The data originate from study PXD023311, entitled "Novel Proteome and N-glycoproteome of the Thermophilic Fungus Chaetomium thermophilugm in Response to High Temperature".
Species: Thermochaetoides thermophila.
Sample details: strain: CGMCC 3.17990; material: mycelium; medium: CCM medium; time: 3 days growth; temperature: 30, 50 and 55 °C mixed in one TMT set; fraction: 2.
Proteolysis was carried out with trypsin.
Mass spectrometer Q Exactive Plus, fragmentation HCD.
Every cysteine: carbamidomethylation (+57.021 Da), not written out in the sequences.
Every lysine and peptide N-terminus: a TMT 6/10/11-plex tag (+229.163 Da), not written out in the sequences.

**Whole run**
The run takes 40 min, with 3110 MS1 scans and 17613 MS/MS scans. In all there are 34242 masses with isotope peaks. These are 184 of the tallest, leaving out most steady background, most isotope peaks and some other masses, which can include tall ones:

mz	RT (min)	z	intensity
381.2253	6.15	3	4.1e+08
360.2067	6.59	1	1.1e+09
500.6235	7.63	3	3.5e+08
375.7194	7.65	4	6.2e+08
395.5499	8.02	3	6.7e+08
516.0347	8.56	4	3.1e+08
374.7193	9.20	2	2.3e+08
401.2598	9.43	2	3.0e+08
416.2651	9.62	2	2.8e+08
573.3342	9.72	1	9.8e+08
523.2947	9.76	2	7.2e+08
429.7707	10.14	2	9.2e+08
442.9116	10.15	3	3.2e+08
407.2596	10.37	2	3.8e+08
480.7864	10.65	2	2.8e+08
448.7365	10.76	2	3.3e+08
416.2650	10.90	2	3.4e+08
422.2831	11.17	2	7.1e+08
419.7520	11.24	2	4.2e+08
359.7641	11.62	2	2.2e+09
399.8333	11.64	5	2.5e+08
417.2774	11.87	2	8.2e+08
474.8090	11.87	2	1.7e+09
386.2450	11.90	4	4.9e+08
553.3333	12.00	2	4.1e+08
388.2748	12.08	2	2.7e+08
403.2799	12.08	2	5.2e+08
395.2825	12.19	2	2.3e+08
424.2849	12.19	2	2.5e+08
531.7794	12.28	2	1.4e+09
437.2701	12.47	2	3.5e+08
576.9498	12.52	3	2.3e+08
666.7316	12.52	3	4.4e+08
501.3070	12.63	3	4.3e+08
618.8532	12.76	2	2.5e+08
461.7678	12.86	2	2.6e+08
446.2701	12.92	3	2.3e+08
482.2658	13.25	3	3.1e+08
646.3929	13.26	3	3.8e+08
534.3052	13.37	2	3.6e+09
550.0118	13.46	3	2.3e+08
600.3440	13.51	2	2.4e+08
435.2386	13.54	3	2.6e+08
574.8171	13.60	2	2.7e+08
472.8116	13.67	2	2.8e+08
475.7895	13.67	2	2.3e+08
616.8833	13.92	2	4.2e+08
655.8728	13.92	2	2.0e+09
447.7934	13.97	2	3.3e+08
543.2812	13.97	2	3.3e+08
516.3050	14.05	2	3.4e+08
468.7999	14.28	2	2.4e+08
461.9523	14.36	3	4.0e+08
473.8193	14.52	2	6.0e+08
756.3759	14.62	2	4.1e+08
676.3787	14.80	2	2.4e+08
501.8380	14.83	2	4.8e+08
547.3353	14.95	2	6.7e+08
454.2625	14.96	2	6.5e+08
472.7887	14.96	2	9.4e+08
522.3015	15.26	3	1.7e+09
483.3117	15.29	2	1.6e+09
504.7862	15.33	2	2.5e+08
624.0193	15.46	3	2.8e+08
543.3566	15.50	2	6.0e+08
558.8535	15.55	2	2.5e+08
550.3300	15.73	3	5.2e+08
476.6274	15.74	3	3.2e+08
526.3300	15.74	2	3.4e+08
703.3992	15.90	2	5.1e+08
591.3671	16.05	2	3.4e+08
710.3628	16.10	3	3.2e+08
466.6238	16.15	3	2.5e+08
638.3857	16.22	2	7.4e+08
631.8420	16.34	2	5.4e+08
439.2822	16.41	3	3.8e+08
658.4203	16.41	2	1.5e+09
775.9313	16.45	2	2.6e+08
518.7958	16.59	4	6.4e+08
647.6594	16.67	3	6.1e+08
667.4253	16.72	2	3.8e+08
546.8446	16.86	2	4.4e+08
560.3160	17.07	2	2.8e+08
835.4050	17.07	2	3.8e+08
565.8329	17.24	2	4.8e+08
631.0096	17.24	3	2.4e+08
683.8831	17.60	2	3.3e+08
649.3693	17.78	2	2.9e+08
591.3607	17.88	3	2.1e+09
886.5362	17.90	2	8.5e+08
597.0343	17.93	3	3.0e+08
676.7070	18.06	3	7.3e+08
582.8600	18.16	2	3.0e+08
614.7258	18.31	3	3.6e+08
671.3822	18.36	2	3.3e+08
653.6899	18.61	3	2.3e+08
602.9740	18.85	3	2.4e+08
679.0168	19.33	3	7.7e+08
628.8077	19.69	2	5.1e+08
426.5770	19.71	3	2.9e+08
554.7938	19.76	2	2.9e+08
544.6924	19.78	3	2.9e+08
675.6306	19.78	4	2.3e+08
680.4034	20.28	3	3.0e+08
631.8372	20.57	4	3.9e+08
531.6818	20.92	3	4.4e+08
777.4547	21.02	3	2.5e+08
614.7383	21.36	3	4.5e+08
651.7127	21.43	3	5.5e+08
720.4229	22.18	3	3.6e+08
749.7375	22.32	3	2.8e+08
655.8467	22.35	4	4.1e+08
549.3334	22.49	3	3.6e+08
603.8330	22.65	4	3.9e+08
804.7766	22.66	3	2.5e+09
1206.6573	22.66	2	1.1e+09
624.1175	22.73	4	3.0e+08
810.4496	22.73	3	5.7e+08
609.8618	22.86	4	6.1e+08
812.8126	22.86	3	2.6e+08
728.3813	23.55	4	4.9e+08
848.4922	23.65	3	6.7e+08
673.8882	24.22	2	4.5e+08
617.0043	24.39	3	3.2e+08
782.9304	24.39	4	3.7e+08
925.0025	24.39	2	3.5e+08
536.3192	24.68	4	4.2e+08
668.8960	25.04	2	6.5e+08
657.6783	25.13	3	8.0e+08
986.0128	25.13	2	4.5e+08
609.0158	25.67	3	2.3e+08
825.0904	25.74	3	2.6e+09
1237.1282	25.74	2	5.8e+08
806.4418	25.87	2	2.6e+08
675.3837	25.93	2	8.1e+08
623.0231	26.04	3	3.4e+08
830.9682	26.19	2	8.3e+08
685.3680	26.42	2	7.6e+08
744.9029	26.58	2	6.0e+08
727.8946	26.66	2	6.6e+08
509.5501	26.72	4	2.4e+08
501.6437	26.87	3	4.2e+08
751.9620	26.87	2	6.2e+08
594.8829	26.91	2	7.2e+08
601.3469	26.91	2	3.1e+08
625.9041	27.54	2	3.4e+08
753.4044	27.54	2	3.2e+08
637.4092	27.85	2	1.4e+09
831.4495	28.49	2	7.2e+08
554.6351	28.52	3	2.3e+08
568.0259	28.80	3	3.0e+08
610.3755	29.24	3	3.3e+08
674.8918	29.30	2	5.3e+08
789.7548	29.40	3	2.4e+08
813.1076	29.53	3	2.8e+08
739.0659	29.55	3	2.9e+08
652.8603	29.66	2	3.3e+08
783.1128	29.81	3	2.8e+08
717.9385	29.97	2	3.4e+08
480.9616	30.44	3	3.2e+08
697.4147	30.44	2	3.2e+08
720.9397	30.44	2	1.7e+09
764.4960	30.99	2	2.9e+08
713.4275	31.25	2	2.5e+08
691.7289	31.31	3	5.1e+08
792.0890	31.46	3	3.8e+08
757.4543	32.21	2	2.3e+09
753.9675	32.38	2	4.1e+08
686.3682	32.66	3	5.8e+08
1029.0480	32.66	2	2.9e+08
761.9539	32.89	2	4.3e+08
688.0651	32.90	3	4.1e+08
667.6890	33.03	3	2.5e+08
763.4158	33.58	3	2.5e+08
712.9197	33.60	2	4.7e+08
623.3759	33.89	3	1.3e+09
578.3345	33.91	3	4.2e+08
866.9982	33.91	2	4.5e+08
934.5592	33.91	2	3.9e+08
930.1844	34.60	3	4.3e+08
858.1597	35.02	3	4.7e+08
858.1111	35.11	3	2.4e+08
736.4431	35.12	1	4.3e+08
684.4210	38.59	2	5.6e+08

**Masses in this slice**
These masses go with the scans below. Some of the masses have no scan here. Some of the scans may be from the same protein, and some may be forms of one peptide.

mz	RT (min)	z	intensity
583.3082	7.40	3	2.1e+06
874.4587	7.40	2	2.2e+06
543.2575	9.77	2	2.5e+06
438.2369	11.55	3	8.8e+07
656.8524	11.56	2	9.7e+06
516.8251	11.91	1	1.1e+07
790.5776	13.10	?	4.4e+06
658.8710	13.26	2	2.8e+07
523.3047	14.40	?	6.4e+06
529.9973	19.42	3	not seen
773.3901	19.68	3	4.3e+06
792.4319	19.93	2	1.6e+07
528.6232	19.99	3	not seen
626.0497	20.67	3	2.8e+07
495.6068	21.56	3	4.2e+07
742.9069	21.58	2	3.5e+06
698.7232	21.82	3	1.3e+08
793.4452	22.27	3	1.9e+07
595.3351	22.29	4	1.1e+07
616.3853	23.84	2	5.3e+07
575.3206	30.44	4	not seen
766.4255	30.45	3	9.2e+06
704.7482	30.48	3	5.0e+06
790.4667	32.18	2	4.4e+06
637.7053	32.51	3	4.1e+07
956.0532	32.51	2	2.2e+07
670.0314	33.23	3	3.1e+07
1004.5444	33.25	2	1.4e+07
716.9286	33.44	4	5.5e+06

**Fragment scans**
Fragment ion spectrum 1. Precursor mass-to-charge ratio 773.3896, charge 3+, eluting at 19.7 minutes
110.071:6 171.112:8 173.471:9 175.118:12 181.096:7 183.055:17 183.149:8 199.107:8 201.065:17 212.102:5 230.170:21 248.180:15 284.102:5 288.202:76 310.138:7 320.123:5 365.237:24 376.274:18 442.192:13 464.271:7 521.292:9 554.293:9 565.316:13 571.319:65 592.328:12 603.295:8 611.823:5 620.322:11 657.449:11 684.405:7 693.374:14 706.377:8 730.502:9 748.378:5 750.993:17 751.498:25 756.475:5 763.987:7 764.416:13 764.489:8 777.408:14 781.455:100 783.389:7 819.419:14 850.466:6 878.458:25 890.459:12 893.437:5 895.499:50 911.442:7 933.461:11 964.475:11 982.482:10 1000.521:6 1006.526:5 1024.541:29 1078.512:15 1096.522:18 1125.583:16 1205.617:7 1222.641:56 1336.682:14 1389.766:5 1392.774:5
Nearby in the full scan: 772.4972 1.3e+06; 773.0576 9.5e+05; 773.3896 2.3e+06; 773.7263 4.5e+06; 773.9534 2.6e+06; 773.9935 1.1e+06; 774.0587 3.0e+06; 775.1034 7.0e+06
Peptide candidates: {"W[Dioxidation]TAYQANPTENPIPADLR": "85%"}
Protein: Aminopeptidase (CTHT_0020550, G0S3C8, Chaetomium thermophilum)
Explained peaks:
781.455	y7
288.202	y2
571.319	y5
1222.641	y11
895.499	y8
1024.541	y9
230.170	cleaved tag
1096.522	b7
1125.583	y10
1078.512	b7-H2O
1336.682	y12
442.192	internal NPTE
592.328	a3
175.118	y1
964.475	b6-H2O
620.322	b3
982.482	b6
554.293	y5-NH3
521.292	a2
199.107	internal PT
171.112	internal PT-CO
181.096	internal PT-H2O
684.405	y6
783.389	b4
1205.617	y11-NH3
911.442	b5
893.437	b5-H2O
1006.526	y9-H2O
611.823	y11(2+)
212.102	internal NP

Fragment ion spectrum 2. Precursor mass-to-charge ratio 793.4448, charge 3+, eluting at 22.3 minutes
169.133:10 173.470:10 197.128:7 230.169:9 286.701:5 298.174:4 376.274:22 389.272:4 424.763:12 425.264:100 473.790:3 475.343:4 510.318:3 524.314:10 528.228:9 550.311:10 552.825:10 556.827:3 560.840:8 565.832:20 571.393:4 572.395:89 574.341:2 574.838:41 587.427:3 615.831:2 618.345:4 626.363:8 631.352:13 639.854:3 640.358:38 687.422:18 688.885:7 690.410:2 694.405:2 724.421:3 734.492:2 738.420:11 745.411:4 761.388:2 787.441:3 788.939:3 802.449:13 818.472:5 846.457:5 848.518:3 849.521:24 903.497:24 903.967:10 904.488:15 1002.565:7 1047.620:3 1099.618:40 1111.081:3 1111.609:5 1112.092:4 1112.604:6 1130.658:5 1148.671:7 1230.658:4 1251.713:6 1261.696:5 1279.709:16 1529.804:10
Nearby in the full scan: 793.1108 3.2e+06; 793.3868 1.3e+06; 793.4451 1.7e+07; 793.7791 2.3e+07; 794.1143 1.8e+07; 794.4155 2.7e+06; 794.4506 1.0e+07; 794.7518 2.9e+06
Peptide candidates: {"KFDPTTMPVTDDPVK": "99%"}
Protein: Uncharacterized protein (CTHT_0032500, G0S574, Chaetomium thermophilum)
Explained peaks:
425.264	b3(2+)
572.395	y3
574.838	b6(2+)
1099.618	y8
640.358	b7(2+)
903.497	y6
849.521	b3
376.274	y1
565.832	b6-H2O(2+)
687.422	y4
1279.709	b7
631.352	b7-H2O(2+)
802.449	y5
738.420	b9(2+)
524.314	b5(2+)
903.967	b12(2+)
550.311	y8(2+)
169.133	internal PV-CO
1529.804	y12
230.169	cleaved tag
528.228	internal PVTDD
1148.671	b6
197.128	internal PV
1002.565	y7
688.885	b8(2+)
1251.713	a7
846.457	b11(2+)
1130.658	b6-H2O
286.701	y3(2+)
1261.696	b7-H2O
1230.658	y9
475.343	y2
298.174	internal PVT
1047.620	b5
587.427	b1
787.441	precursor-H2O(3+)
788.939	b10(2+)
473.790	b4(2+)
615.831	y9(2+)
734.492	b2

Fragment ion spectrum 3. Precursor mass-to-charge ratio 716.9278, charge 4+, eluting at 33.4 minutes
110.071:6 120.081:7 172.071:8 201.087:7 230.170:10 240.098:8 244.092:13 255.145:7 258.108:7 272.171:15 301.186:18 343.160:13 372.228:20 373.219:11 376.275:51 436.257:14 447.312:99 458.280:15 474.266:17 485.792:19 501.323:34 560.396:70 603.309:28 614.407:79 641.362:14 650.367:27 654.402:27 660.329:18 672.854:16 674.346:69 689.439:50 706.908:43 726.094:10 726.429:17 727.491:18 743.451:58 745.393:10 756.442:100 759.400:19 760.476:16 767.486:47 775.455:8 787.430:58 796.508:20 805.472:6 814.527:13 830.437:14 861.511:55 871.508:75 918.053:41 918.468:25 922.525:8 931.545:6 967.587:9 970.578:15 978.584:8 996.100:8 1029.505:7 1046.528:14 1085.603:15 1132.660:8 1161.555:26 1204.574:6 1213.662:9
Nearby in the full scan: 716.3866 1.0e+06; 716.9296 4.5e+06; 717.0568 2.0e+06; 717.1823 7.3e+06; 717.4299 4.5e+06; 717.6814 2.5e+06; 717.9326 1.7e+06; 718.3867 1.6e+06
Peptide candidates: {"DIPVIPNPSHIVPILVGNAELAK": "99%"}
Protein: 5-aminolevulinate synthase, mitochondrial (CTHT_0024010, G0S542, Chaetomium thermophilum)
Explained peaks:
756.442	b12(2+)
447.312	y2
560.396	y3
743.451	y5-NH3
861.511	b14(2+)
376.275	y1
689.439	y4
767.486	b5
706.908	b11(2+)
918.053	b15(2+)
654.402	b4
650.367	b10(2+)
372.228	y5-NH3(2+)
760.476	y5
458.280	b2
641.362	b10-H2O(2+)
230.170	cleaved tag
967.587	b16(2+)
978.584	b7
172.071	internal GN
996.100	b17(2+)
201.087	internal AE
110.071	imm(H)
931.545	y7

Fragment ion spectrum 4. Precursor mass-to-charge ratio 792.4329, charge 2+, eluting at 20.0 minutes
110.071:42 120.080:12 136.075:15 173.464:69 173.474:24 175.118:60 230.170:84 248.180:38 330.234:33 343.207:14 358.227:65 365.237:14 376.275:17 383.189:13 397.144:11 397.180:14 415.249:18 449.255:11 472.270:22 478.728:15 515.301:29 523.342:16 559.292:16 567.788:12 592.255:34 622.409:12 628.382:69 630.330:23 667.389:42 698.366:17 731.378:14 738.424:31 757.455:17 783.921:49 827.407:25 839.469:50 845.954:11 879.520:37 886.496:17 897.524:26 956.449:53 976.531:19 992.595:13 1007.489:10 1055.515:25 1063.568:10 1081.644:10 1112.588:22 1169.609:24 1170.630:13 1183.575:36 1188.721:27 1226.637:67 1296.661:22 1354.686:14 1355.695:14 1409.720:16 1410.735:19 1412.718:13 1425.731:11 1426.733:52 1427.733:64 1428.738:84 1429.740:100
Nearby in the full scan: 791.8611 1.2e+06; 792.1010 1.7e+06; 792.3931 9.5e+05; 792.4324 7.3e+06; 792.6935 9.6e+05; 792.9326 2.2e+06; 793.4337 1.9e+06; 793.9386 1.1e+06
Peptide candidates: {"QGGPEEEVQILR": "99%"}
Protein: Eukaryotic translation initiation factor 3 subunit L (CTHT_0026930, G0S6U7, Chaetomium thermophilum)
Explained peaks:
230.170	cleaved tag
1226.637	y11
358.227	b1
175.118	y1
956.449	b7
783.921	precursor-NH3(2+)
1183.575	b9
330.234	a1
1055.515	b8
827.407	b6
1169.609	y10
472.270	b3
1112.588	y9
1296.661	b10
415.249	b2
698.366	b5
886.496	y7
757.455	y6
Apparently also in the isolation window: GVEIPATIAETSHTAPVQPAR, charge 3, m/z 792.10; its peaks: y3 343.207, b3 515.301, b4 628.382, y6 667.389, y7 738.424, y8 839.469, b7 897.524, y9 976.531, b9 1081.644

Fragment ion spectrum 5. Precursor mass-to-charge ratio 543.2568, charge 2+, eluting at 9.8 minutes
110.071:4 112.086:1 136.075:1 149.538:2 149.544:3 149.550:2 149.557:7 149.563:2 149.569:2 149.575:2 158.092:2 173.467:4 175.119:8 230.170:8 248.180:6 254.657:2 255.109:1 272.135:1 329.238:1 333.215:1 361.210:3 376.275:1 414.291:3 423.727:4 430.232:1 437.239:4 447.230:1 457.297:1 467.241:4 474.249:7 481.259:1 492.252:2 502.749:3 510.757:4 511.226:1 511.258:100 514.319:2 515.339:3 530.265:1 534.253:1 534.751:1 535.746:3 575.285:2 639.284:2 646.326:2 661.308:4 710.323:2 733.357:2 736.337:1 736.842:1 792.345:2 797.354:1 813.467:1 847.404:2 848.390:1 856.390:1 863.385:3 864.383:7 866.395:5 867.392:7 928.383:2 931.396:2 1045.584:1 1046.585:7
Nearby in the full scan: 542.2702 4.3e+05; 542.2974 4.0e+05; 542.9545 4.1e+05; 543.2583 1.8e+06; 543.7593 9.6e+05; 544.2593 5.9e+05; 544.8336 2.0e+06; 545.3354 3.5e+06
Peptide candidates: {"MMM[Oxidation]ASNR": "85%"}
Protein: Translocon Sec61/SecY plug domain-containing protein (CTHT_0069570, G0SHC8, Chaetomium thermophilum)
Explained peaks:
511.258	precursor-CH4SO(2+)
175.119	y1
230.170	cleaved tag
661.308	y6-CH4SO
361.210	b1
646.326	b4-CH4SO
733.357	b5-CH4SO
847.404	b6-CH4SO
575.285	b3-CH4SO
158.092	y1-NH3
492.252	b2
710.323	b4
639.284	b3
112.086	imm(R-NH3)
534.751	precursor-H2O(2+) isotope
447.230	y4
333.215	a1
797.354	b5
272.135	y2-NH3
530.265	y5-CH4SO
534.253	precursor-H2O(2+)

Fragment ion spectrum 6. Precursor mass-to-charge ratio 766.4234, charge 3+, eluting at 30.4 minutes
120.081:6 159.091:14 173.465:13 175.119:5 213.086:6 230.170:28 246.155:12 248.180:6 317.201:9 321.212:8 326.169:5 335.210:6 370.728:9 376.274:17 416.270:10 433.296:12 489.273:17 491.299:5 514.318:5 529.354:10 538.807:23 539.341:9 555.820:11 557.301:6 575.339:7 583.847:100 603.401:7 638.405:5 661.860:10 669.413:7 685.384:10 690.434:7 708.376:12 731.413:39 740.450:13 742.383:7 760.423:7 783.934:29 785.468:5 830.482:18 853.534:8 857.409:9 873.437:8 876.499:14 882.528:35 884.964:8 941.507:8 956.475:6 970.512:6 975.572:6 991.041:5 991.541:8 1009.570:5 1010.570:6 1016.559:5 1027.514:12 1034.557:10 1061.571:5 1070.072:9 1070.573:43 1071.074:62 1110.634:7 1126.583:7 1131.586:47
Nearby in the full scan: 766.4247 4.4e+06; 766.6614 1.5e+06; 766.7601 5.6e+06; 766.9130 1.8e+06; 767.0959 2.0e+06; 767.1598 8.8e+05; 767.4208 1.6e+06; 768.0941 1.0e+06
Peptide candidates: {"SVLSDVWDQRPFVYK": "99%"}
Protein: Glutaredoxin-like protein (CTHT_0060080, G0SEX9, Chaetomium thermophilum)
Explained peaks:
583.847	y7(2+)
1131.586	b8
731.413	b5
882.528	y5
783.934	y10(2+)
230.170	cleaved tag
830.482	b6
376.274	y1
159.091	imm(W)
708.376	b10(2+)
416.270	b2
529.354	b3
317.201	b1
539.341	y2
941.507	y13(2+)
991.541	y14(2+) isotope
884.964	y12(2+)
575.339	y7-NH3(2+)
760.423	precursor-H2O(3+)
120.081	imm(F)
991.041	y14(2+)
785.468	y4
1016.559	b7
638.405	y3

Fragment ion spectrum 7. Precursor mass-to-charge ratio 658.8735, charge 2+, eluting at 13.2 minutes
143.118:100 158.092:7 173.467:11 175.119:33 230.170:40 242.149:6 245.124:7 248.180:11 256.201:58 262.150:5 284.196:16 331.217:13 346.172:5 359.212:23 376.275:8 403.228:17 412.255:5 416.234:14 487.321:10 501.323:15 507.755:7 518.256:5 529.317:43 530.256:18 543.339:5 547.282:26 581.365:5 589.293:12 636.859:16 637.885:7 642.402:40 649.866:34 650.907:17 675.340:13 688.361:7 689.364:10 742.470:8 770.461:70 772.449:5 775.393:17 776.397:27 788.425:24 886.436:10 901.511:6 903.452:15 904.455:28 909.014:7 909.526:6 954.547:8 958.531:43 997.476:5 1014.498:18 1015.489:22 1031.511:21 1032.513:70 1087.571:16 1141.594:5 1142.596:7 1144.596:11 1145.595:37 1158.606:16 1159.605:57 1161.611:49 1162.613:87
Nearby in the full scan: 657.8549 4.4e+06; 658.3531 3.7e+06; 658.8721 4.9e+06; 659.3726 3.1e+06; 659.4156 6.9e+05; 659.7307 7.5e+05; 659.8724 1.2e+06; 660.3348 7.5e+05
Peptide candidates: {"EGIIQPSTSR": "99%"}
Protein: Uncharacterized protein (CTHT_0032500, G0S574, Chaetomium thermophilum)
Explained peaks:
770.461	b5
958.531	y9
529.317	b3
642.402	b4
230.170	cleaved tag
649.866	precursor-H2O(2+)
175.119	y1
547.282	y5
788.425	y7
359.212	b1
530.256	y5-NH3
284.196	internal GII
501.323	a3
416.234	b2
331.217	a1
675.340	y6
742.470	a5
954.547	b7
158.092	y1-NH3
245.124	y2-NH3
901.511	y8
262.150	y2
346.172	y3-NH3
412.255	internal GIIQ

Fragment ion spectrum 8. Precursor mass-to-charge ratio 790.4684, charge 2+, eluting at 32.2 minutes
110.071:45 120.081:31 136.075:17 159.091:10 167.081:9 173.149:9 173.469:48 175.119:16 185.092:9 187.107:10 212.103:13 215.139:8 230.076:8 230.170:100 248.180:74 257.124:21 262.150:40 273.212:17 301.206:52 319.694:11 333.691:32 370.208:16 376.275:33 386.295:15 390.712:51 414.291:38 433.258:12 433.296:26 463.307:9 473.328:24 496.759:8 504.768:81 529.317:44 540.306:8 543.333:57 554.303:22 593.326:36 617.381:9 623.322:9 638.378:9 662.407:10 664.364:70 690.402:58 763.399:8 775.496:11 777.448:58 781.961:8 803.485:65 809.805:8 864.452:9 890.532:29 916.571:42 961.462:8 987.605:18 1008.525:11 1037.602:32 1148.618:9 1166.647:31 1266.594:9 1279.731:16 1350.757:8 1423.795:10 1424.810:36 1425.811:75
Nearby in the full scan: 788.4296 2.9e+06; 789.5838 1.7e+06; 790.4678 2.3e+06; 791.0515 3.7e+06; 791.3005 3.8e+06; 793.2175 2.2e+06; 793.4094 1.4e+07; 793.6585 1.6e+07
Peptide candidates: {"AIEFLIACGK": "99%"}
Protein: Dioxygenase-like protein (CTHT_0012010, G0S117, Chaetomium thermophilum)
Explained peaks:
230.170	cleaved tag
664.364	y4
803.485	b5
690.402	b4
777.448	y5
543.333	b3
301.206	b1
916.571	b6
414.291	b2
593.326	y3
376.275	y1
1037.602	y7
120.081	imm(F)
1166.647	y8
890.532	y6
433.296	y2
987.605	b7
273.212	a1
1279.731	y9
386.295	a2
662.407	a4
781.961	precursor-NH3(2+)

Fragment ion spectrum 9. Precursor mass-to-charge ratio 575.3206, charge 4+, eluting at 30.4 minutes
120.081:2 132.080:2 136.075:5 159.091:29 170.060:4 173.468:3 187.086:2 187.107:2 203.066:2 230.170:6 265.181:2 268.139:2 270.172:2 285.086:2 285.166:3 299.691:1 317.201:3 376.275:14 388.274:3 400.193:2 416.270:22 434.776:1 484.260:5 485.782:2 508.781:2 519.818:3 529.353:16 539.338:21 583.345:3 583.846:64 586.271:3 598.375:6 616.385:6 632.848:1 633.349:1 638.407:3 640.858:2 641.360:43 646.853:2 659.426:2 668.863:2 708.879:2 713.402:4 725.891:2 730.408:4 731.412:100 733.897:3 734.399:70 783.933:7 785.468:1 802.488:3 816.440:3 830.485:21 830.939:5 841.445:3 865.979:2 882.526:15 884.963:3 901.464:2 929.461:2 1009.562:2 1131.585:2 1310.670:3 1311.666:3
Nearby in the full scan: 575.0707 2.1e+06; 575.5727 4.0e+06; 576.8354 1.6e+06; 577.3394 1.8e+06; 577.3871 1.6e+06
Peptide candidates: {"SVLSDVWDQRPFVYK with an M+1 precursor": "99%"}
Protein: Glutaredoxin-like protein (CTHT_0060080, G0SEX9, Chaetomium thermophilum)
Explained peaks:
731.412	b5
734.399	y9(2+)
583.846	y7(2+)
641.360	y8(2+)
159.091	imm(W)
416.270	b2
830.485	b6
539.338	y2
529.353	b3
882.526	y5
376.275	y1
783.933	y10(2+)
616.385	b4
230.170	cleaved tag
598.375	b4-H2O
136.075	imm(Y)
713.402	b5-H2O
638.407	y3
841.445	y11(2+)
317.201	b1
884.963	y12(2+)
519.818	y6(2+)
586.271	internal WDQR
388.274	a2
285.166	internal QR
802.488	a6
270.172	y2(2+)
725.891	y9-NH3(2+)
120.081	imm(F)
203.066	internal SD
1131.585	b8
400.193	internal DQR
633.349	y8-NH3(2+) isotope
632.848	y8-NH3(2+)
785.468	y4

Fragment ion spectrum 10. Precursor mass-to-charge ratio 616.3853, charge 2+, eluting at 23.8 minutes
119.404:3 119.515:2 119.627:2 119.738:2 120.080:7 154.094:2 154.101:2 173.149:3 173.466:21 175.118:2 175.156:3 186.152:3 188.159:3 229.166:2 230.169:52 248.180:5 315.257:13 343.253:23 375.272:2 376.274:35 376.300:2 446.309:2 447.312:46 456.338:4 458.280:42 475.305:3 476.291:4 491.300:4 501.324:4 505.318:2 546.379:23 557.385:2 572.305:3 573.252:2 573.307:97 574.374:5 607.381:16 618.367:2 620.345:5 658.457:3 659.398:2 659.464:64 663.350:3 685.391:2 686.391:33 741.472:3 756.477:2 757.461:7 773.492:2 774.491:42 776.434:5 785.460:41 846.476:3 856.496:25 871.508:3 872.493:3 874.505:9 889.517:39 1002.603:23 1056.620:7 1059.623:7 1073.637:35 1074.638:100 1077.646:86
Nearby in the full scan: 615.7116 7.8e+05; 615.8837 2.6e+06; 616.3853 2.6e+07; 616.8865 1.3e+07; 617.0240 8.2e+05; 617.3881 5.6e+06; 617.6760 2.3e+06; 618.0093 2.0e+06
Peptide candidates: {"LDDLVAK": "99%"}
Protein: Synaptobrevin homolog YKT6 (CTHT_0026260, G0S6C4, Chaetomium thermophilum)
Explained peaks:
573.307	b3
659.464	y4
230.169	cleaved tag
447.312	y2
774.491	y5
458.280	b2
785.460	b5
889.517	y6
376.274	y1
686.391	b4
856.496	b6
343.253	b1
546.379	y3
607.381	precursor-H2O(2+)
315.257	a1
757.461	y5-NH3
871.508	y6-H2O
872.493	y6-NH3
756.477	y5-H2O

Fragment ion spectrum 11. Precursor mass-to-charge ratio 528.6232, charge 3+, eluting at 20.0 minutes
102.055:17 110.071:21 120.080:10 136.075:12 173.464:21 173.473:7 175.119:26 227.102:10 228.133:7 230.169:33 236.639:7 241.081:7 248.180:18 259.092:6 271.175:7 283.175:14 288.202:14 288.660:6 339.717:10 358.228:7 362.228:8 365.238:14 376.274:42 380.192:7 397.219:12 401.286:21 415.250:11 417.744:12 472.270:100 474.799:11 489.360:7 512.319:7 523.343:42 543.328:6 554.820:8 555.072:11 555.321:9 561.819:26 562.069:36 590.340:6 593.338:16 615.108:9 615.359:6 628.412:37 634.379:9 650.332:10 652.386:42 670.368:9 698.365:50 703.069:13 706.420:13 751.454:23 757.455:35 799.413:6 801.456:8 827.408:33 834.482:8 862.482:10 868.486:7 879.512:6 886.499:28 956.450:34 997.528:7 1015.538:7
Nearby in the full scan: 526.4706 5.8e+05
Same neutral mass as scan 4, in a different charge state and at about the same time. Recurring here: that scan's b2, b3, b5, b6, b7, y1, y6 and y7.
Peptide candidates: {"QGGPEEEVQILR": "99%"}
Protein: Eukaryotic translation initiation factor 3 subunit L (CTHT_0026930, G0S6U7, Chaetomium thermophilum)
Explained peaks:
472.270	b3
698.365	b5
628.412	y5
757.455	y6
956.450	b7
230.169	cleaved tag
827.408	b6
886.499	y7
175.119	y1
401.286	y3
102.055	imm(E)
288.202	y2
415.250	b2
670.368	a5
271.175	y2-NH3
1015.538	y8
358.228	b1
512.319	y4-NH3
997.528	y8-H2O
868.486	y7-H2O
799.413	a6

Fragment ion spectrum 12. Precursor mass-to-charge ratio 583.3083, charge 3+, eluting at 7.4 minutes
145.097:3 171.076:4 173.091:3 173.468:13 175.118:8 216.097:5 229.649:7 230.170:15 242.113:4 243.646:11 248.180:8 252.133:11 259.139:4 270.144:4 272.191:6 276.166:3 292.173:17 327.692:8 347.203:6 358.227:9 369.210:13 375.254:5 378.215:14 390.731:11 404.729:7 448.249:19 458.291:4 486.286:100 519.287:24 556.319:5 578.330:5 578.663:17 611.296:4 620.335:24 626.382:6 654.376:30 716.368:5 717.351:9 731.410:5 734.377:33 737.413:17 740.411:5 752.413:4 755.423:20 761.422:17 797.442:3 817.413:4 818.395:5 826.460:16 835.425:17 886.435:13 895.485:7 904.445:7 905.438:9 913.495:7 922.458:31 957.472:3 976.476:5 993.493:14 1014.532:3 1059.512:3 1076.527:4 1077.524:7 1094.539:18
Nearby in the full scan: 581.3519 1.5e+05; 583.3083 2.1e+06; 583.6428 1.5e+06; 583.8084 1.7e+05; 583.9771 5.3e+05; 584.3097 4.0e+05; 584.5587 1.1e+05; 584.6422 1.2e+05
Peptide candidates: {"QQPATASTNTATATR": "99%"}
Protein: 5-aminolevulinate synthase, mitochondrial (CTHT_0024010, G0S542, Chaetomium thermophilum)
Explained peaks:
486.286	b2
734.377	y7
922.458	y9
654.376	b4
519.287	y5
620.335	y6
755.423	b5
448.249	y4
1094.539	y11
737.413	b5-H2O
835.425	y8
826.460	b6
230.170	cleaved tag
993.493	y10
252.133	internal PAT-H2O
358.227	b1
905.438	y9-NH3
717.351	y7-NH3
175.118	y1
895.485	b7-H2O
913.495	b7
1077.524	y11-NH3
904.445	y9-H2O
347.203	y3
626.382	a4
818.395	y8-NH3
716.368	y7-H2O
216.097	internal TN
976.476	y10-NH3
1076.527	y11-H2O
458.291	a2
270.144	internal PAT
817.413	y8-H2O
259.139	y2-NH3
173.091	internal AT
1014.532	b8
145.097	internal AT-CO
276.166	y2

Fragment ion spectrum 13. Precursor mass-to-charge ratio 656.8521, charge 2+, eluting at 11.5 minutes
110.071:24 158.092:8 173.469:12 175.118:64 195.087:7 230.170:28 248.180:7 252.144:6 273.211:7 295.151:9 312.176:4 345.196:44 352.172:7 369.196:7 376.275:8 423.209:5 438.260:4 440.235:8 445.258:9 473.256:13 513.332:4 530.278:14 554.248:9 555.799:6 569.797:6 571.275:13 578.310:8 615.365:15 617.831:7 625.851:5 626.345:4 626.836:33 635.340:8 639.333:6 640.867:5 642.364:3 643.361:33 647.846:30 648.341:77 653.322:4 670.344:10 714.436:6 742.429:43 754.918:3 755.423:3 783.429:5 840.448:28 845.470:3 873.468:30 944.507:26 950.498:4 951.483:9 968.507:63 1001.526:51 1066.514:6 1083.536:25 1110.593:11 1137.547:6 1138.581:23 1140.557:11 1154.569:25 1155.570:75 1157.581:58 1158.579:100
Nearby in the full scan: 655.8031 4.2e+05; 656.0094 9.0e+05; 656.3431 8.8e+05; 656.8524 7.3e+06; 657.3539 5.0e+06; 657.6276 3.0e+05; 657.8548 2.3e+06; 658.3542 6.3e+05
Peptide candidates: {"DQGLVMAGHR": "99%"}
Protein: Translocon Sec61/SecY plug domain-containing protein (CTHT_0069570, G0SHC8, Chaetomium thermophilum)
Explained peaks:
648.341	precursor-NH3(2+)
175.118	y1
968.507	y9
1001.526	b8
345.196	b1
742.429	b5
643.361	b4
873.468	b6
647.846	precursor-H2O(2+)
230.170	cleaved tag
840.448	y8
944.507	b7
110.071	imm(H)
1138.581	b9
615.365	a4
530.278	b3
473.256	b2
571.275	y5
1110.593	a9
670.344	y6
295.151	y2-NH3
554.248	y5-NH3
951.483	y9-NH3
445.258	a2
158.092	y1-NH3
440.235	y4
352.172	y3-NH3
369.196	y3
195.087	internal GH
714.436	a5
569.797	b9(2+)
783.429	y7
423.209	y4-NH3
312.176	y2
653.322	y6-NH3
845.470	a6

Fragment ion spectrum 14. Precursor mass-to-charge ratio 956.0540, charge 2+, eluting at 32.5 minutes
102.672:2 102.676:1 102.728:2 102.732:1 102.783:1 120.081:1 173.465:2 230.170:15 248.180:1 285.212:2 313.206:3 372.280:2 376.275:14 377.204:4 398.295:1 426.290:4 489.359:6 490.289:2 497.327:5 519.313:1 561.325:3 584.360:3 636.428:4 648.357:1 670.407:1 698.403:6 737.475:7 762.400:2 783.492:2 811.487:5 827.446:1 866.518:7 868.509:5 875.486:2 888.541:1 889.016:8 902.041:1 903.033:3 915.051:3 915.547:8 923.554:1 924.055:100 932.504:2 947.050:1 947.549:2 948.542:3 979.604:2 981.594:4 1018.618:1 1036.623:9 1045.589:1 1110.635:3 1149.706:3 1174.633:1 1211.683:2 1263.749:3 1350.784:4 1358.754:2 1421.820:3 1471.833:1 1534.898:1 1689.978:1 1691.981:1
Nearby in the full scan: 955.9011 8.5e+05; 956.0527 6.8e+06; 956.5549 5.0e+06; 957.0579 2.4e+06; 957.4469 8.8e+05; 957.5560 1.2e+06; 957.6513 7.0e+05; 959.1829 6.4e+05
Peptide candidates: {"M[Oxidation]LASNLGIETFLK": "99%"}
Protein: Aminopeptidase (CTHT_0020550, G0S3C8, Chaetomium thermophilum)
Explained peaks:
924.055	precursor-CH4SO(2+)
230.170	cleaved tag
376.275	y1
1036.623	y7
737.475	y4
866.518	y5
698.403	b5-CH4SO
489.359	y2
497.327	b3-CH4SO
868.509	b7-CH4SO
811.487	b6-CH4SO
636.428	y3
377.204	b1
426.290	b2-CH4SO
1350.784	y10
981.594	b8-CH4SO
1110.635	b9-CH4SO
584.360	b4-CH4SO
561.325	b3
1421.820	y11
1149.706	y8
1263.749	y9
490.289	b2
947.549	precursor-NH3(2+)
932.504	b7
875.486	b6
762.400	b5
979.604	y6
1211.683	b10-CH4SO
1358.754	b11-CH4SO
1471.833	b12-CH4SO
947.050	precursor-H2O(2+)
1534.898	y12
648.357	b4
1045.589	b8
1174.633	b9
120.081	imm(F)
1018.618	y7-H2O

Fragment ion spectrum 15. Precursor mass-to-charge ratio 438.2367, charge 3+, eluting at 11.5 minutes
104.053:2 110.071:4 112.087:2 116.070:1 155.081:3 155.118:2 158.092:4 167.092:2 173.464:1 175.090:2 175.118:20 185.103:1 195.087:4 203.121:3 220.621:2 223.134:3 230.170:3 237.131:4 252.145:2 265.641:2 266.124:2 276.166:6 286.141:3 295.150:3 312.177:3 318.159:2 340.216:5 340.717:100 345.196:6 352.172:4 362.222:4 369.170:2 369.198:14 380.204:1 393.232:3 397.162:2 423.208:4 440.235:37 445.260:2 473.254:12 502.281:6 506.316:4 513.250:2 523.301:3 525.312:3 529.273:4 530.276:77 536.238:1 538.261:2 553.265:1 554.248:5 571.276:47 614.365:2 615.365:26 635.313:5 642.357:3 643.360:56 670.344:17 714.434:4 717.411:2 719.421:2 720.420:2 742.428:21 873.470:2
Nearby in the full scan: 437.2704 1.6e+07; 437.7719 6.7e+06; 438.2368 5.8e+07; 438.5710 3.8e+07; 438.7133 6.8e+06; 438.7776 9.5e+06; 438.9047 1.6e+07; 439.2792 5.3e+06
Same neutral mass as scan 13, at another charge and at about the same time. Shared peaks include that scan's b5, b6, y1, y2, y3, y4, y5 and y6.
Peptide candidates: {"DQGLVMAGHR": "99%"}
Protein: Translocon Sec61/SecY plug domain-containing protein (CTHT_0069570, G0SHC8, Chaetomium thermophilum)
Explained peaks:
530.276	b3
643.360	b4
571.276	y5
440.235	y4
615.365	a4
742.428	b5
175.118	y1
670.344	y6
369.198	y3
473.254	b2
502.281	a3
345.196	b1
554.248	y5-NH3
714.434	a5
110.071	imm(H)
423.208	y4-NH3
158.092	y1-NH3
352.172	y3-NH3
195.087	internal GH
295.150	y2-NH3
286.141	y5(2+)
230.170	cleaved tag
312.177	y2
445.260	a2
220.621	y4(2+)
266.124	internal AGH
397.162	internal MAGH
112.087	imm(R-NH3)
513.250	b3-NH3
104.053	imm(M)
167.092	internal GH-CO
873.470	b6
185.103	y3(2+)

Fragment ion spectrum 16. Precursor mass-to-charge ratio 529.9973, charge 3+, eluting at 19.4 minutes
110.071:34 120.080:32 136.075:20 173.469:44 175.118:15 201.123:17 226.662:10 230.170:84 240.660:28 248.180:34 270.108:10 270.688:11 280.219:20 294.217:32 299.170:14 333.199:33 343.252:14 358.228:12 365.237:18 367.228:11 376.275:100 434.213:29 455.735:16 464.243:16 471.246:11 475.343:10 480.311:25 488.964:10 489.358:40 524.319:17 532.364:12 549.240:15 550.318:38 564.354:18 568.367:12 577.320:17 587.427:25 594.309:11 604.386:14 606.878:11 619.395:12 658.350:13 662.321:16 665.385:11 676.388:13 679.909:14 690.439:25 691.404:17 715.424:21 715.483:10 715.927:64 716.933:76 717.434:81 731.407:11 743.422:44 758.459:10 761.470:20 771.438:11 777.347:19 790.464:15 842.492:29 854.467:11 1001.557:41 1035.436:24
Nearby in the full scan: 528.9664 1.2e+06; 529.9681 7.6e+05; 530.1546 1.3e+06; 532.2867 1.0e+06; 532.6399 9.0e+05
Peptide candidates: {"KPNWDLK": "99%"}
Protein: Uncharacterized protein (CTHT_0052020, G0SDJ6, Chaetomium thermophilum)
Explained peaks:
376.275	y1
230.170	cleaved tag
1001.557	y6
489.358	y2
550.318	b5(2+)
294.217	b1(2+)
587.427	b1
524.319	precursor-NH3(3+)
790.464	y4
604.386	y3

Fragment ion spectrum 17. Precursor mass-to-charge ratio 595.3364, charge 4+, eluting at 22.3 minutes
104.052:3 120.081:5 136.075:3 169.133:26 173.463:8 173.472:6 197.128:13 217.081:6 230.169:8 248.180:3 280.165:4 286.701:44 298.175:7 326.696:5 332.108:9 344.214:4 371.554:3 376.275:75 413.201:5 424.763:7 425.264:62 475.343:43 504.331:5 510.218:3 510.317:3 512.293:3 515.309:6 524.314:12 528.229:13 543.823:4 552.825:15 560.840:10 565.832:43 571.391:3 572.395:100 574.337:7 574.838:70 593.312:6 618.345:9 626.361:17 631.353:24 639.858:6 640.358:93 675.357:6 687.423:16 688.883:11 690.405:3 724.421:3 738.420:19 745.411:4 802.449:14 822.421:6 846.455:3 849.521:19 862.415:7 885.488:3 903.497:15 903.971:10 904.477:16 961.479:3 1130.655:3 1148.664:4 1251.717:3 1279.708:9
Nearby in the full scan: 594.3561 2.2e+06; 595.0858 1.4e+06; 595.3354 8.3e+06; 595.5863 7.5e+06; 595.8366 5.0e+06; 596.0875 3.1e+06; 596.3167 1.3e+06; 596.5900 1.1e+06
Same neutral mass as scan 2, at another charge and at about the same time. Shared peaks include that scan's b12(2+), y1, y2, y3, y3(2+), y4, y5 and y6.
Peptide candidates: {"KFDPTTMPVTDDPVK": "99%"}
Protein: Uncharacterized protein (CTHT_0032500, G0S574, Chaetomium thermophilum)
Explained peaks:
572.395	y3
640.358	b7(2+)
376.275	y1
574.838	b6(2+)
425.264	b3(2+)
286.701	y3(2+)
475.343	y2
565.832	b6-H2O(2+)
169.133	internal PV-CO
631.353	b7-H2O(2+)
849.521	b3
738.420	b9(2+)
904.477	b12(2+) isotope
687.423	y4
903.497	y6
802.449	y5
528.229	internal PVTDD
197.128	internal PV
524.314	b5(2+)
688.883	b8(2+)
903.971	b12(2+)
1279.708	b7
332.108	internal TDD
230.169	cleaved tag
298.175	internal PVT
515.309	b5-H2O(2+)
217.081	internal TD
413.201	internal PVTD
120.081	imm(F)
1148.664	b6
344.214	y4(2+)
280.165	internal PVT-H2O
1130.655	b6-H2O
1251.717	a7
104.052	imm(M)
885.488	y6-H2O
846.455	b11(2+)

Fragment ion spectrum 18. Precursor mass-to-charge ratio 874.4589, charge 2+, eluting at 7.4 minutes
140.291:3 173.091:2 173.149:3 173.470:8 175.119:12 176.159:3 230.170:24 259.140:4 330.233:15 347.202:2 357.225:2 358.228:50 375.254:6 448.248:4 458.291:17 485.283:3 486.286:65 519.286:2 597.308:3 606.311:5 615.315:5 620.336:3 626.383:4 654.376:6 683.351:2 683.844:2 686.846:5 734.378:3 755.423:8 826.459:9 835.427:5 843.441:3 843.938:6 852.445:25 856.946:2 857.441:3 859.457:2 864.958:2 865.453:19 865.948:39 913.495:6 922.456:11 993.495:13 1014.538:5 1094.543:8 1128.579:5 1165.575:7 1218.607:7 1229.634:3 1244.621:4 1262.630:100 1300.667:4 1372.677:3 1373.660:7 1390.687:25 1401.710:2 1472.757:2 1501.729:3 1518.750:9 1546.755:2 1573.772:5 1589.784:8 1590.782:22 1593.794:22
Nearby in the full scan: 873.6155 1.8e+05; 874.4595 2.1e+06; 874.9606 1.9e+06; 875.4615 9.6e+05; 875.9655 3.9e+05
The same neutral mass as scan 12, at another charge and at about the same time. Recurring here: that scan's y4, y5, y6, y7, y8, y9, y10 and y11.
Peptide candidates: {"QQPATASTNTATATR": "99%"}
Protein: 5-aminolevulinate synthase, mitochondrial (CTHT_0024010, G0S542, Chaetomium thermophilum)
Explained peaks:
1262.630	y13
486.286	b2
358.228	b1
865.948	precursor-NH3(2+)
1390.687	y14
230.170	cleaved tag
865.453	precursor-H2O(2+)
458.291	a2
330.233	a1
993.495	y10
175.119	y1
922.456	y9
826.459	b6
755.423	b5
1094.543	y11
1373.660	y14-NH3
1165.575	y12
654.376	b4
913.495	b7
686.846	y14-H2O(2+)
1014.538	b8
835.427	y8
1128.579	b9
259.140	y2-NH3
1244.621	y13-H2O
448.248	y4
626.383	a4
1300.667	b11
1229.634	b10
734.378	y7
620.336	y6
1372.677	y14-H2O
1401.710	b12
1472.757	b13
519.286	y5
347.202	y3
173.091	internal AT

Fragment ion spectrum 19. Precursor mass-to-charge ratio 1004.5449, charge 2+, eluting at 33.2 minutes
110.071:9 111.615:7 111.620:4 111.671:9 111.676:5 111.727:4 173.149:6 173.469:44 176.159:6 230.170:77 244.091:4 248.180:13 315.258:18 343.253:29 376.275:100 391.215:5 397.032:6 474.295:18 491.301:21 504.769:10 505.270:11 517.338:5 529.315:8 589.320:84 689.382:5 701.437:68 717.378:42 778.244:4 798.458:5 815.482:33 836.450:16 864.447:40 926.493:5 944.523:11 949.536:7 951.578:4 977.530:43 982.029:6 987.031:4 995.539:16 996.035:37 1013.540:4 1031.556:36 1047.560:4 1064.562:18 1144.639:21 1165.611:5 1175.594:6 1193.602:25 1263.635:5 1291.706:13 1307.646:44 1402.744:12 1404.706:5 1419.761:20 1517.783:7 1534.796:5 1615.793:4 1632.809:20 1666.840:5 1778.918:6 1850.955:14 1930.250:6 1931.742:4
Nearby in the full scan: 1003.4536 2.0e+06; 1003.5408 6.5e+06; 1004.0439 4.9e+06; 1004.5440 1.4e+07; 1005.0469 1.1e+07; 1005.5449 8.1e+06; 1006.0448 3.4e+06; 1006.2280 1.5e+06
Peptide candidates: {"LMDQFLSENPLDK": "99%"}
Protein: Synaptobrevin homolog YKT6 (CTHT_0026260, G0S6C4, Chaetomium thermophilum)
Explained peaks:
376.275	y1
589.320	b3
230.170	cleaved tag
701.437	y4
1307.646	b9
977.530	b6
717.378	b4
864.447	b5
996.035	precursor-NH3(2+)
1031.556	y7
815.482	y5
343.253	b1
1193.602	b8
491.301	y2
1144.639	y8
1632.809	b12
1419.761	y10
474.295	b2
1064.562	b7
315.258	a1
836.450	a5
995.539	precursor-H2O(2+)
1291.706	y9
1402.744	y10-NH3
944.523	y6
1517.783	b11
949.536	a6
1175.594	b8-H2O
1165.611	a8
798.458	y5-NH3
1534.796	y11
689.382	a4
1404.706	b10
1615.793	b12-NH3
1013.540	y7-H2O
244.091	internal DQ

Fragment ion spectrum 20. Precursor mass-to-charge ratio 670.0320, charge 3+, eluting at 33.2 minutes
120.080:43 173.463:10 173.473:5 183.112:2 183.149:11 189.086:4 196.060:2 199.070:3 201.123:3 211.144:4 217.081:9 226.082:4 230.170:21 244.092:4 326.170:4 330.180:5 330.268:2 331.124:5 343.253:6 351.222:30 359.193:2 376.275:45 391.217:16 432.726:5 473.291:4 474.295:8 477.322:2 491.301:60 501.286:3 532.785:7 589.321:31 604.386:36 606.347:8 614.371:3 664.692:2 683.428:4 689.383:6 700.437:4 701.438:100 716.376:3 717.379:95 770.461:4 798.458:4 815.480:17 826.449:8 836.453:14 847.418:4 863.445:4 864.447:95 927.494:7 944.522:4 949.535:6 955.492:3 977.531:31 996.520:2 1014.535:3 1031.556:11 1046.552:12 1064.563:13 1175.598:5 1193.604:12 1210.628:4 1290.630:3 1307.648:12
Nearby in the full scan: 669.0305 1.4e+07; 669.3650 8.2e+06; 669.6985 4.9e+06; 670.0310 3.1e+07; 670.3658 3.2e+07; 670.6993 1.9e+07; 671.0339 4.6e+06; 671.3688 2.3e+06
Same neutral mass as scan 19, in a different charge state and at about the same time. Shared peaks include that scan's b8, b9, y1, y2, y4, y5, y6 and y7.
Peptide candidates: {"LMDQFLSENPLDK": "99%"}
Protein: Synaptobrevin homolog YKT6 (CTHT_0026260, G0S6C4, Chaetomium thermophilum)
Explained peaks:
701.438	y4
864.447	b5
717.379	b4
491.301	y2
376.275	y1
120.080	imm(F)
604.386	y3
977.531	b6
589.321	b3
351.222	y4(2+)
230.170	cleaved tag
815.480	y5
836.453	a5
1064.563	b7
1193.604	b8
1307.648	b9
1046.552	b7-H2O
1031.556	y7
183.149	internal PL-CO
217.081	internal SE
474.295	b2
927.494	y6-NH3
949.535	a6
689.383	a4
343.253	b1
331.124	internal SEN
1175.598	b8-H2O
944.522	y6
683.428	y4-H2O
211.144	internal PL
847.418	b5-NH3
473.291	y2-H2O
189.086	internal SE-CO
798.458	y5-NH3
326.170	internal PLD
244.092	internal DQ
1014.535	y7-NH3
201.123	internal LS
1290.630	b9-NH3
199.070	internal SE-H2O
183.112	internal LS-H2O

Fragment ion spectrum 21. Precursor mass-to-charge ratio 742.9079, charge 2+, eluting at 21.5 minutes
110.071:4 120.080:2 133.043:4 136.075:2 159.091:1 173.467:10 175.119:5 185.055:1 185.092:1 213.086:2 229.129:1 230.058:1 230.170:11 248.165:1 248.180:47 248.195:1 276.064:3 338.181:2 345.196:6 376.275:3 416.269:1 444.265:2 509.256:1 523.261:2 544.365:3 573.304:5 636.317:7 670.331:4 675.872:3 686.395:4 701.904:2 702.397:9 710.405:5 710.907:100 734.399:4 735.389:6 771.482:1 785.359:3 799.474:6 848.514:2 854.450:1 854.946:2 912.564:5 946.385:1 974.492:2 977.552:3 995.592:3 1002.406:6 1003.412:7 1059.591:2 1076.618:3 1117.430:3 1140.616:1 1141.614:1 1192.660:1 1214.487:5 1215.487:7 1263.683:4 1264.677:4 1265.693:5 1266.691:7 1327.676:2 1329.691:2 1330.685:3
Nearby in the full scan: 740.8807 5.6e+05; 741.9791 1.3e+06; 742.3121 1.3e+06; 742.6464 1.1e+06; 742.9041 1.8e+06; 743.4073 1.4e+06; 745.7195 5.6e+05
Peptide candidates: {"DVELLLM[Oxidation]HNR": "90%"}
Protein: 60S ribosomal protein L32-like protein (CTHT_0027000, G0S6V4, Chaetomium thermophilum)
Explained peaks:
710.907	precursor-CH4SO(2+)
230.170	cleaved tag
799.474	b5
345.196	b1
175.119	y1
573.304	b3
912.564	b6
110.071	imm(H)
686.395	b4
734.399	precursor-NH3(2+)
1076.618	y9-CH4SO
977.552	y8-CH4SO
995.592	b7-CH4SO
1059.591	b7
444.265	b2
416.269	a2
509.256	y4-CH4SO
771.482	a5
1141.614	y9 isotope
1140.616	y9

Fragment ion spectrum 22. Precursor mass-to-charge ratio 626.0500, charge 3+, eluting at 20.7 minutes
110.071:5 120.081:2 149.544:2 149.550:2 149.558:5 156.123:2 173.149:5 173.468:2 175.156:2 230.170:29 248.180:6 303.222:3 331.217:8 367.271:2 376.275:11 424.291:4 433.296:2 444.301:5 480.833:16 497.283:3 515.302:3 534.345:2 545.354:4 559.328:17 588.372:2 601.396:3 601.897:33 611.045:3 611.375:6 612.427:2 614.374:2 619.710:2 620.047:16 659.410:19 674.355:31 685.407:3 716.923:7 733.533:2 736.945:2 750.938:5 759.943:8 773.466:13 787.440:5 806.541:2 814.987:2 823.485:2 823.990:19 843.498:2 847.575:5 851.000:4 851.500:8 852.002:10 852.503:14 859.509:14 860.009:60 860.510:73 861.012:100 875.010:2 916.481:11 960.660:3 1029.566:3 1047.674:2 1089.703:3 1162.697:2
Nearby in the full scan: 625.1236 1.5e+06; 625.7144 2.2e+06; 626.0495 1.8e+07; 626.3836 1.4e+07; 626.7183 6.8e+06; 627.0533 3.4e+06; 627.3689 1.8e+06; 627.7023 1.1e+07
Peptide candidates: {"TLDDIELNKK": "99%"}
Protein: Eukaryotic translation initiation factor 3 subunit L (CTHT_0026930, G0S6U7, Chaetomium thermophilum)
Explained peaks:
601.897	y6(2+)
674.355	b4
230.170	cleaved tag
659.410	y7(2+)
559.328	b3
480.833	y4(2+)
620.047	precursor-H2O(3+)
773.466	y9(2+)
376.275	y1
916.481	b6
331.217	b1
716.923	y8(2+)
787.440	b5
750.938	b9(2+)
847.575	y3
444.301	b2
545.354	y5(2+)
424.291	y3(2+)
1089.703	y5
960.660	y4
303.222	a1
1029.566	b7
733.533	y2
367.271	y2(2+)

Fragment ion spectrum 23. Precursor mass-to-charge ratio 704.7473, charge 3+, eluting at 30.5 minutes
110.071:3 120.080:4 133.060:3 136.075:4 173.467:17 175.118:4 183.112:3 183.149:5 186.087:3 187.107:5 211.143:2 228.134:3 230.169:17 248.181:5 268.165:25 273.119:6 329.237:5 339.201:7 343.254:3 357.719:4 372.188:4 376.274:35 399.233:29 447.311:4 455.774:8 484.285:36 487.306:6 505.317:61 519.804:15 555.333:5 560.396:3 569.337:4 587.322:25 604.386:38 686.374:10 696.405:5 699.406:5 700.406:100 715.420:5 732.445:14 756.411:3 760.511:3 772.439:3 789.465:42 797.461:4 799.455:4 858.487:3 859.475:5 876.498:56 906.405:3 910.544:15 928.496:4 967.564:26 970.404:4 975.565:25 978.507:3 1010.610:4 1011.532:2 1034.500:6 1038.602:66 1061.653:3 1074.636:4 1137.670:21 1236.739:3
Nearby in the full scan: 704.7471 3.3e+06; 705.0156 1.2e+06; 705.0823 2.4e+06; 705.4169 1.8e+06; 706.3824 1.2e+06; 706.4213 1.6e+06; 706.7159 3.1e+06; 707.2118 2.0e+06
Peptide candidates: {"IEDIPIGAVVSGQVEK": "99%"}
Protein: rRNA biogenesis protein RRP5 (CTHT_0026810, G0S6T5, Chaetomium thermophilum)
Explained peaks:
700.406	b4
1038.602	b8
505.317	y2
876.498	y6
789.465	y5
604.386	y3
376.274	y1
967.564	b7
268.165	internal PIG
975.565	y7
587.322	b3
1137.670	b9
230.169	cleaved tag
910.544	b6
732.445	y4
339.201	internal PIGA
273.119	internal SGQ
487.306	y2-H2O
859.475	y6-NH3
183.149	internal IP-CO
715.420	y4-NH3
187.107	internal VS
797.461	b5
1010.610	a8
357.719	y4-H2O(2+)
372.188	internal VSGQ
1074.636	y8
858.487	y6-H2O
1236.739	b10
772.439	y5-NH3
343.254	b1
228.134	internal QV
186.087	internal GQ
211.143	internal IP

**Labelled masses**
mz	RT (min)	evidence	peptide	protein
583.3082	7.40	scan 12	QQPATASTNTATATR	5-aminolevulinate synthase, mitochondrial (G0S542)
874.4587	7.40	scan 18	QQPATASTNTATATR	5-aminolevulinate synthase, mitochondrial (G0S542)
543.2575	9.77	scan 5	MMM[Oxidation]ASNR	Translocon Sec61/SecY plug domain-containing protein (G0SHC8)
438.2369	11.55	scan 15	DQGLVMAGHR	Translocon Sec61/SecY plug domain-containing protein (G0SHC8)
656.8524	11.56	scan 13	DQGLVMAGHR	Translocon Sec61/SecY plug domain-containing protein (G0SHC8)
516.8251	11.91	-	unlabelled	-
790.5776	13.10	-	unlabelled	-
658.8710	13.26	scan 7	EGIIQPSTSR	Uncharacterized protein (G0S574)
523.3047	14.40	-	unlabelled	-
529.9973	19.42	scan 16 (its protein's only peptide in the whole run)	KPNWDLK	Uncharacterized protein (G0SDJ6) (rests on one peptide)
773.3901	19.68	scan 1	W[Dioxidation]TAYQANPTENPIPADLR	Aminopeptidase (G0S3C8)
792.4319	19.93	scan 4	QGGPEEEVQILR	Eukaryotic translation initiation factor 3 subunit L (G0S6U7)
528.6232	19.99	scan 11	QGGPEEEVQILR	Eukaryotic translation initiation factor 3 subunit L (G0S6U7)
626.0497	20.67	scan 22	TLDDIELNKK	Eukaryotic translation initiation factor 3 subunit L (G0S6U7)
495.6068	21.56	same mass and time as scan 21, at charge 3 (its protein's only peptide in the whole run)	DVELLLM[Oxidation]HNR	60S ribosomal protein L32-like protein (G0S6V4) (rests on one peptide)
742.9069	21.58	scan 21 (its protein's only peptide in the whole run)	DVELLLM[Oxidation]HNR	60S ribosomal protein L32-like protein (G0S6V4) (rests on one peptide)
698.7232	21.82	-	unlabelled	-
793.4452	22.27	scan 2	KFDPTTMPVTDDPVK	Uncharacterized protein (G0S574)
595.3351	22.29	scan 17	KFDPTTMPVTDDPVK	Uncharacterized protein (G0S574)
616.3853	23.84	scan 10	LDDLVAK	Synaptobrevin homolog YKT6 (G0S6C4)
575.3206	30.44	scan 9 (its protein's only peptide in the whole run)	SVLSDVWDQRPFVYK with an M+1 precursor	Glutaredoxin-like protein (G0SEX9) (rests on one peptide)
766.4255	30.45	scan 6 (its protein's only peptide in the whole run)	SVLSDVWDQRPFVYK	Glutaredoxin-like protein (G0SEX9) (rests on one peptide)
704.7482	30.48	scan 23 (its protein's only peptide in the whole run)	IEDIPIGAVVSGQVEK	rRNA biogenesis protein RRP5 (G0S6T5) (rests on one peptide)
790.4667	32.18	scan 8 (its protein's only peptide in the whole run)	AIEFLIACGK	Dioxygenase-like protein (G0S117) (rests on one peptide)
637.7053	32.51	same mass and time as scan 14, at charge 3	M[Oxidation]LASNLGIETFLK	Aminopeptidase (G0S3C8)
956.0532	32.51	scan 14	M[Oxidation]LASNLGIETFLK	Aminopeptidase (G0S3C8)
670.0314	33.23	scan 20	LMDQFLSENPLDK	Synaptobrevin homolog YKT6 (G0S6C4)
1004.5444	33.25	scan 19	LMDQFLSENPLDK	Synaptobrevin homolog YKT6 (G0S6C4)
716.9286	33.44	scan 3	DIPVIPNPSHIVPILVGNAELAK	5-aminolevulinate synthase, mitochondrial (G0S542)

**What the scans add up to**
- Scans 1 and 14: 2 peptides of Aminopeptidase (CTHT_0020550, G0S3C8, Chaetomium thermophilum). These scans cover residues 413-425 and 687-704 of its 884 residues.
- Scans 2, 7 and 17: 2 peptides of Uncharacterized protein (CTHT_0032500, G0S574, Chaetomium thermophilum). These scans cover residues 74-88 and 272-281 of its 408 residues.
- Scans 3, 12 and 18: 2 peptides of 5-aminolevulinate synthase, mitochondrial (CTHT_0024010, G0S542, Chaetomium thermophilum). These scans cover residues 136-150 and 490-512 of its 655 residues.
- Scans 4, 11 and 22: 2 peptides of Eukaryotic translation initiation factor 3 subunit L (CTHT_0026930, G0S6U7, Chaetomium thermophilum). These scans cover residues 129-140 and 217-226 of its 474 residues.
- Scans 5, 13 and 15: 2 peptides of Translocon Sec61/SecY plug domain-containing protein (CTHT_0069570, G0SHC8, Chaetomium thermophilum). These scans cover residues 68-74 and 396-405 of its 476 residues.
- Scans 10, 19 and 20: 2 peptides of Synaptobrevin homolog YKT6 (CTHT_0026260, G0S6C4, Chaetomium thermophilum). These scans cover residues 96-108 and 167-173 of its 198 residues.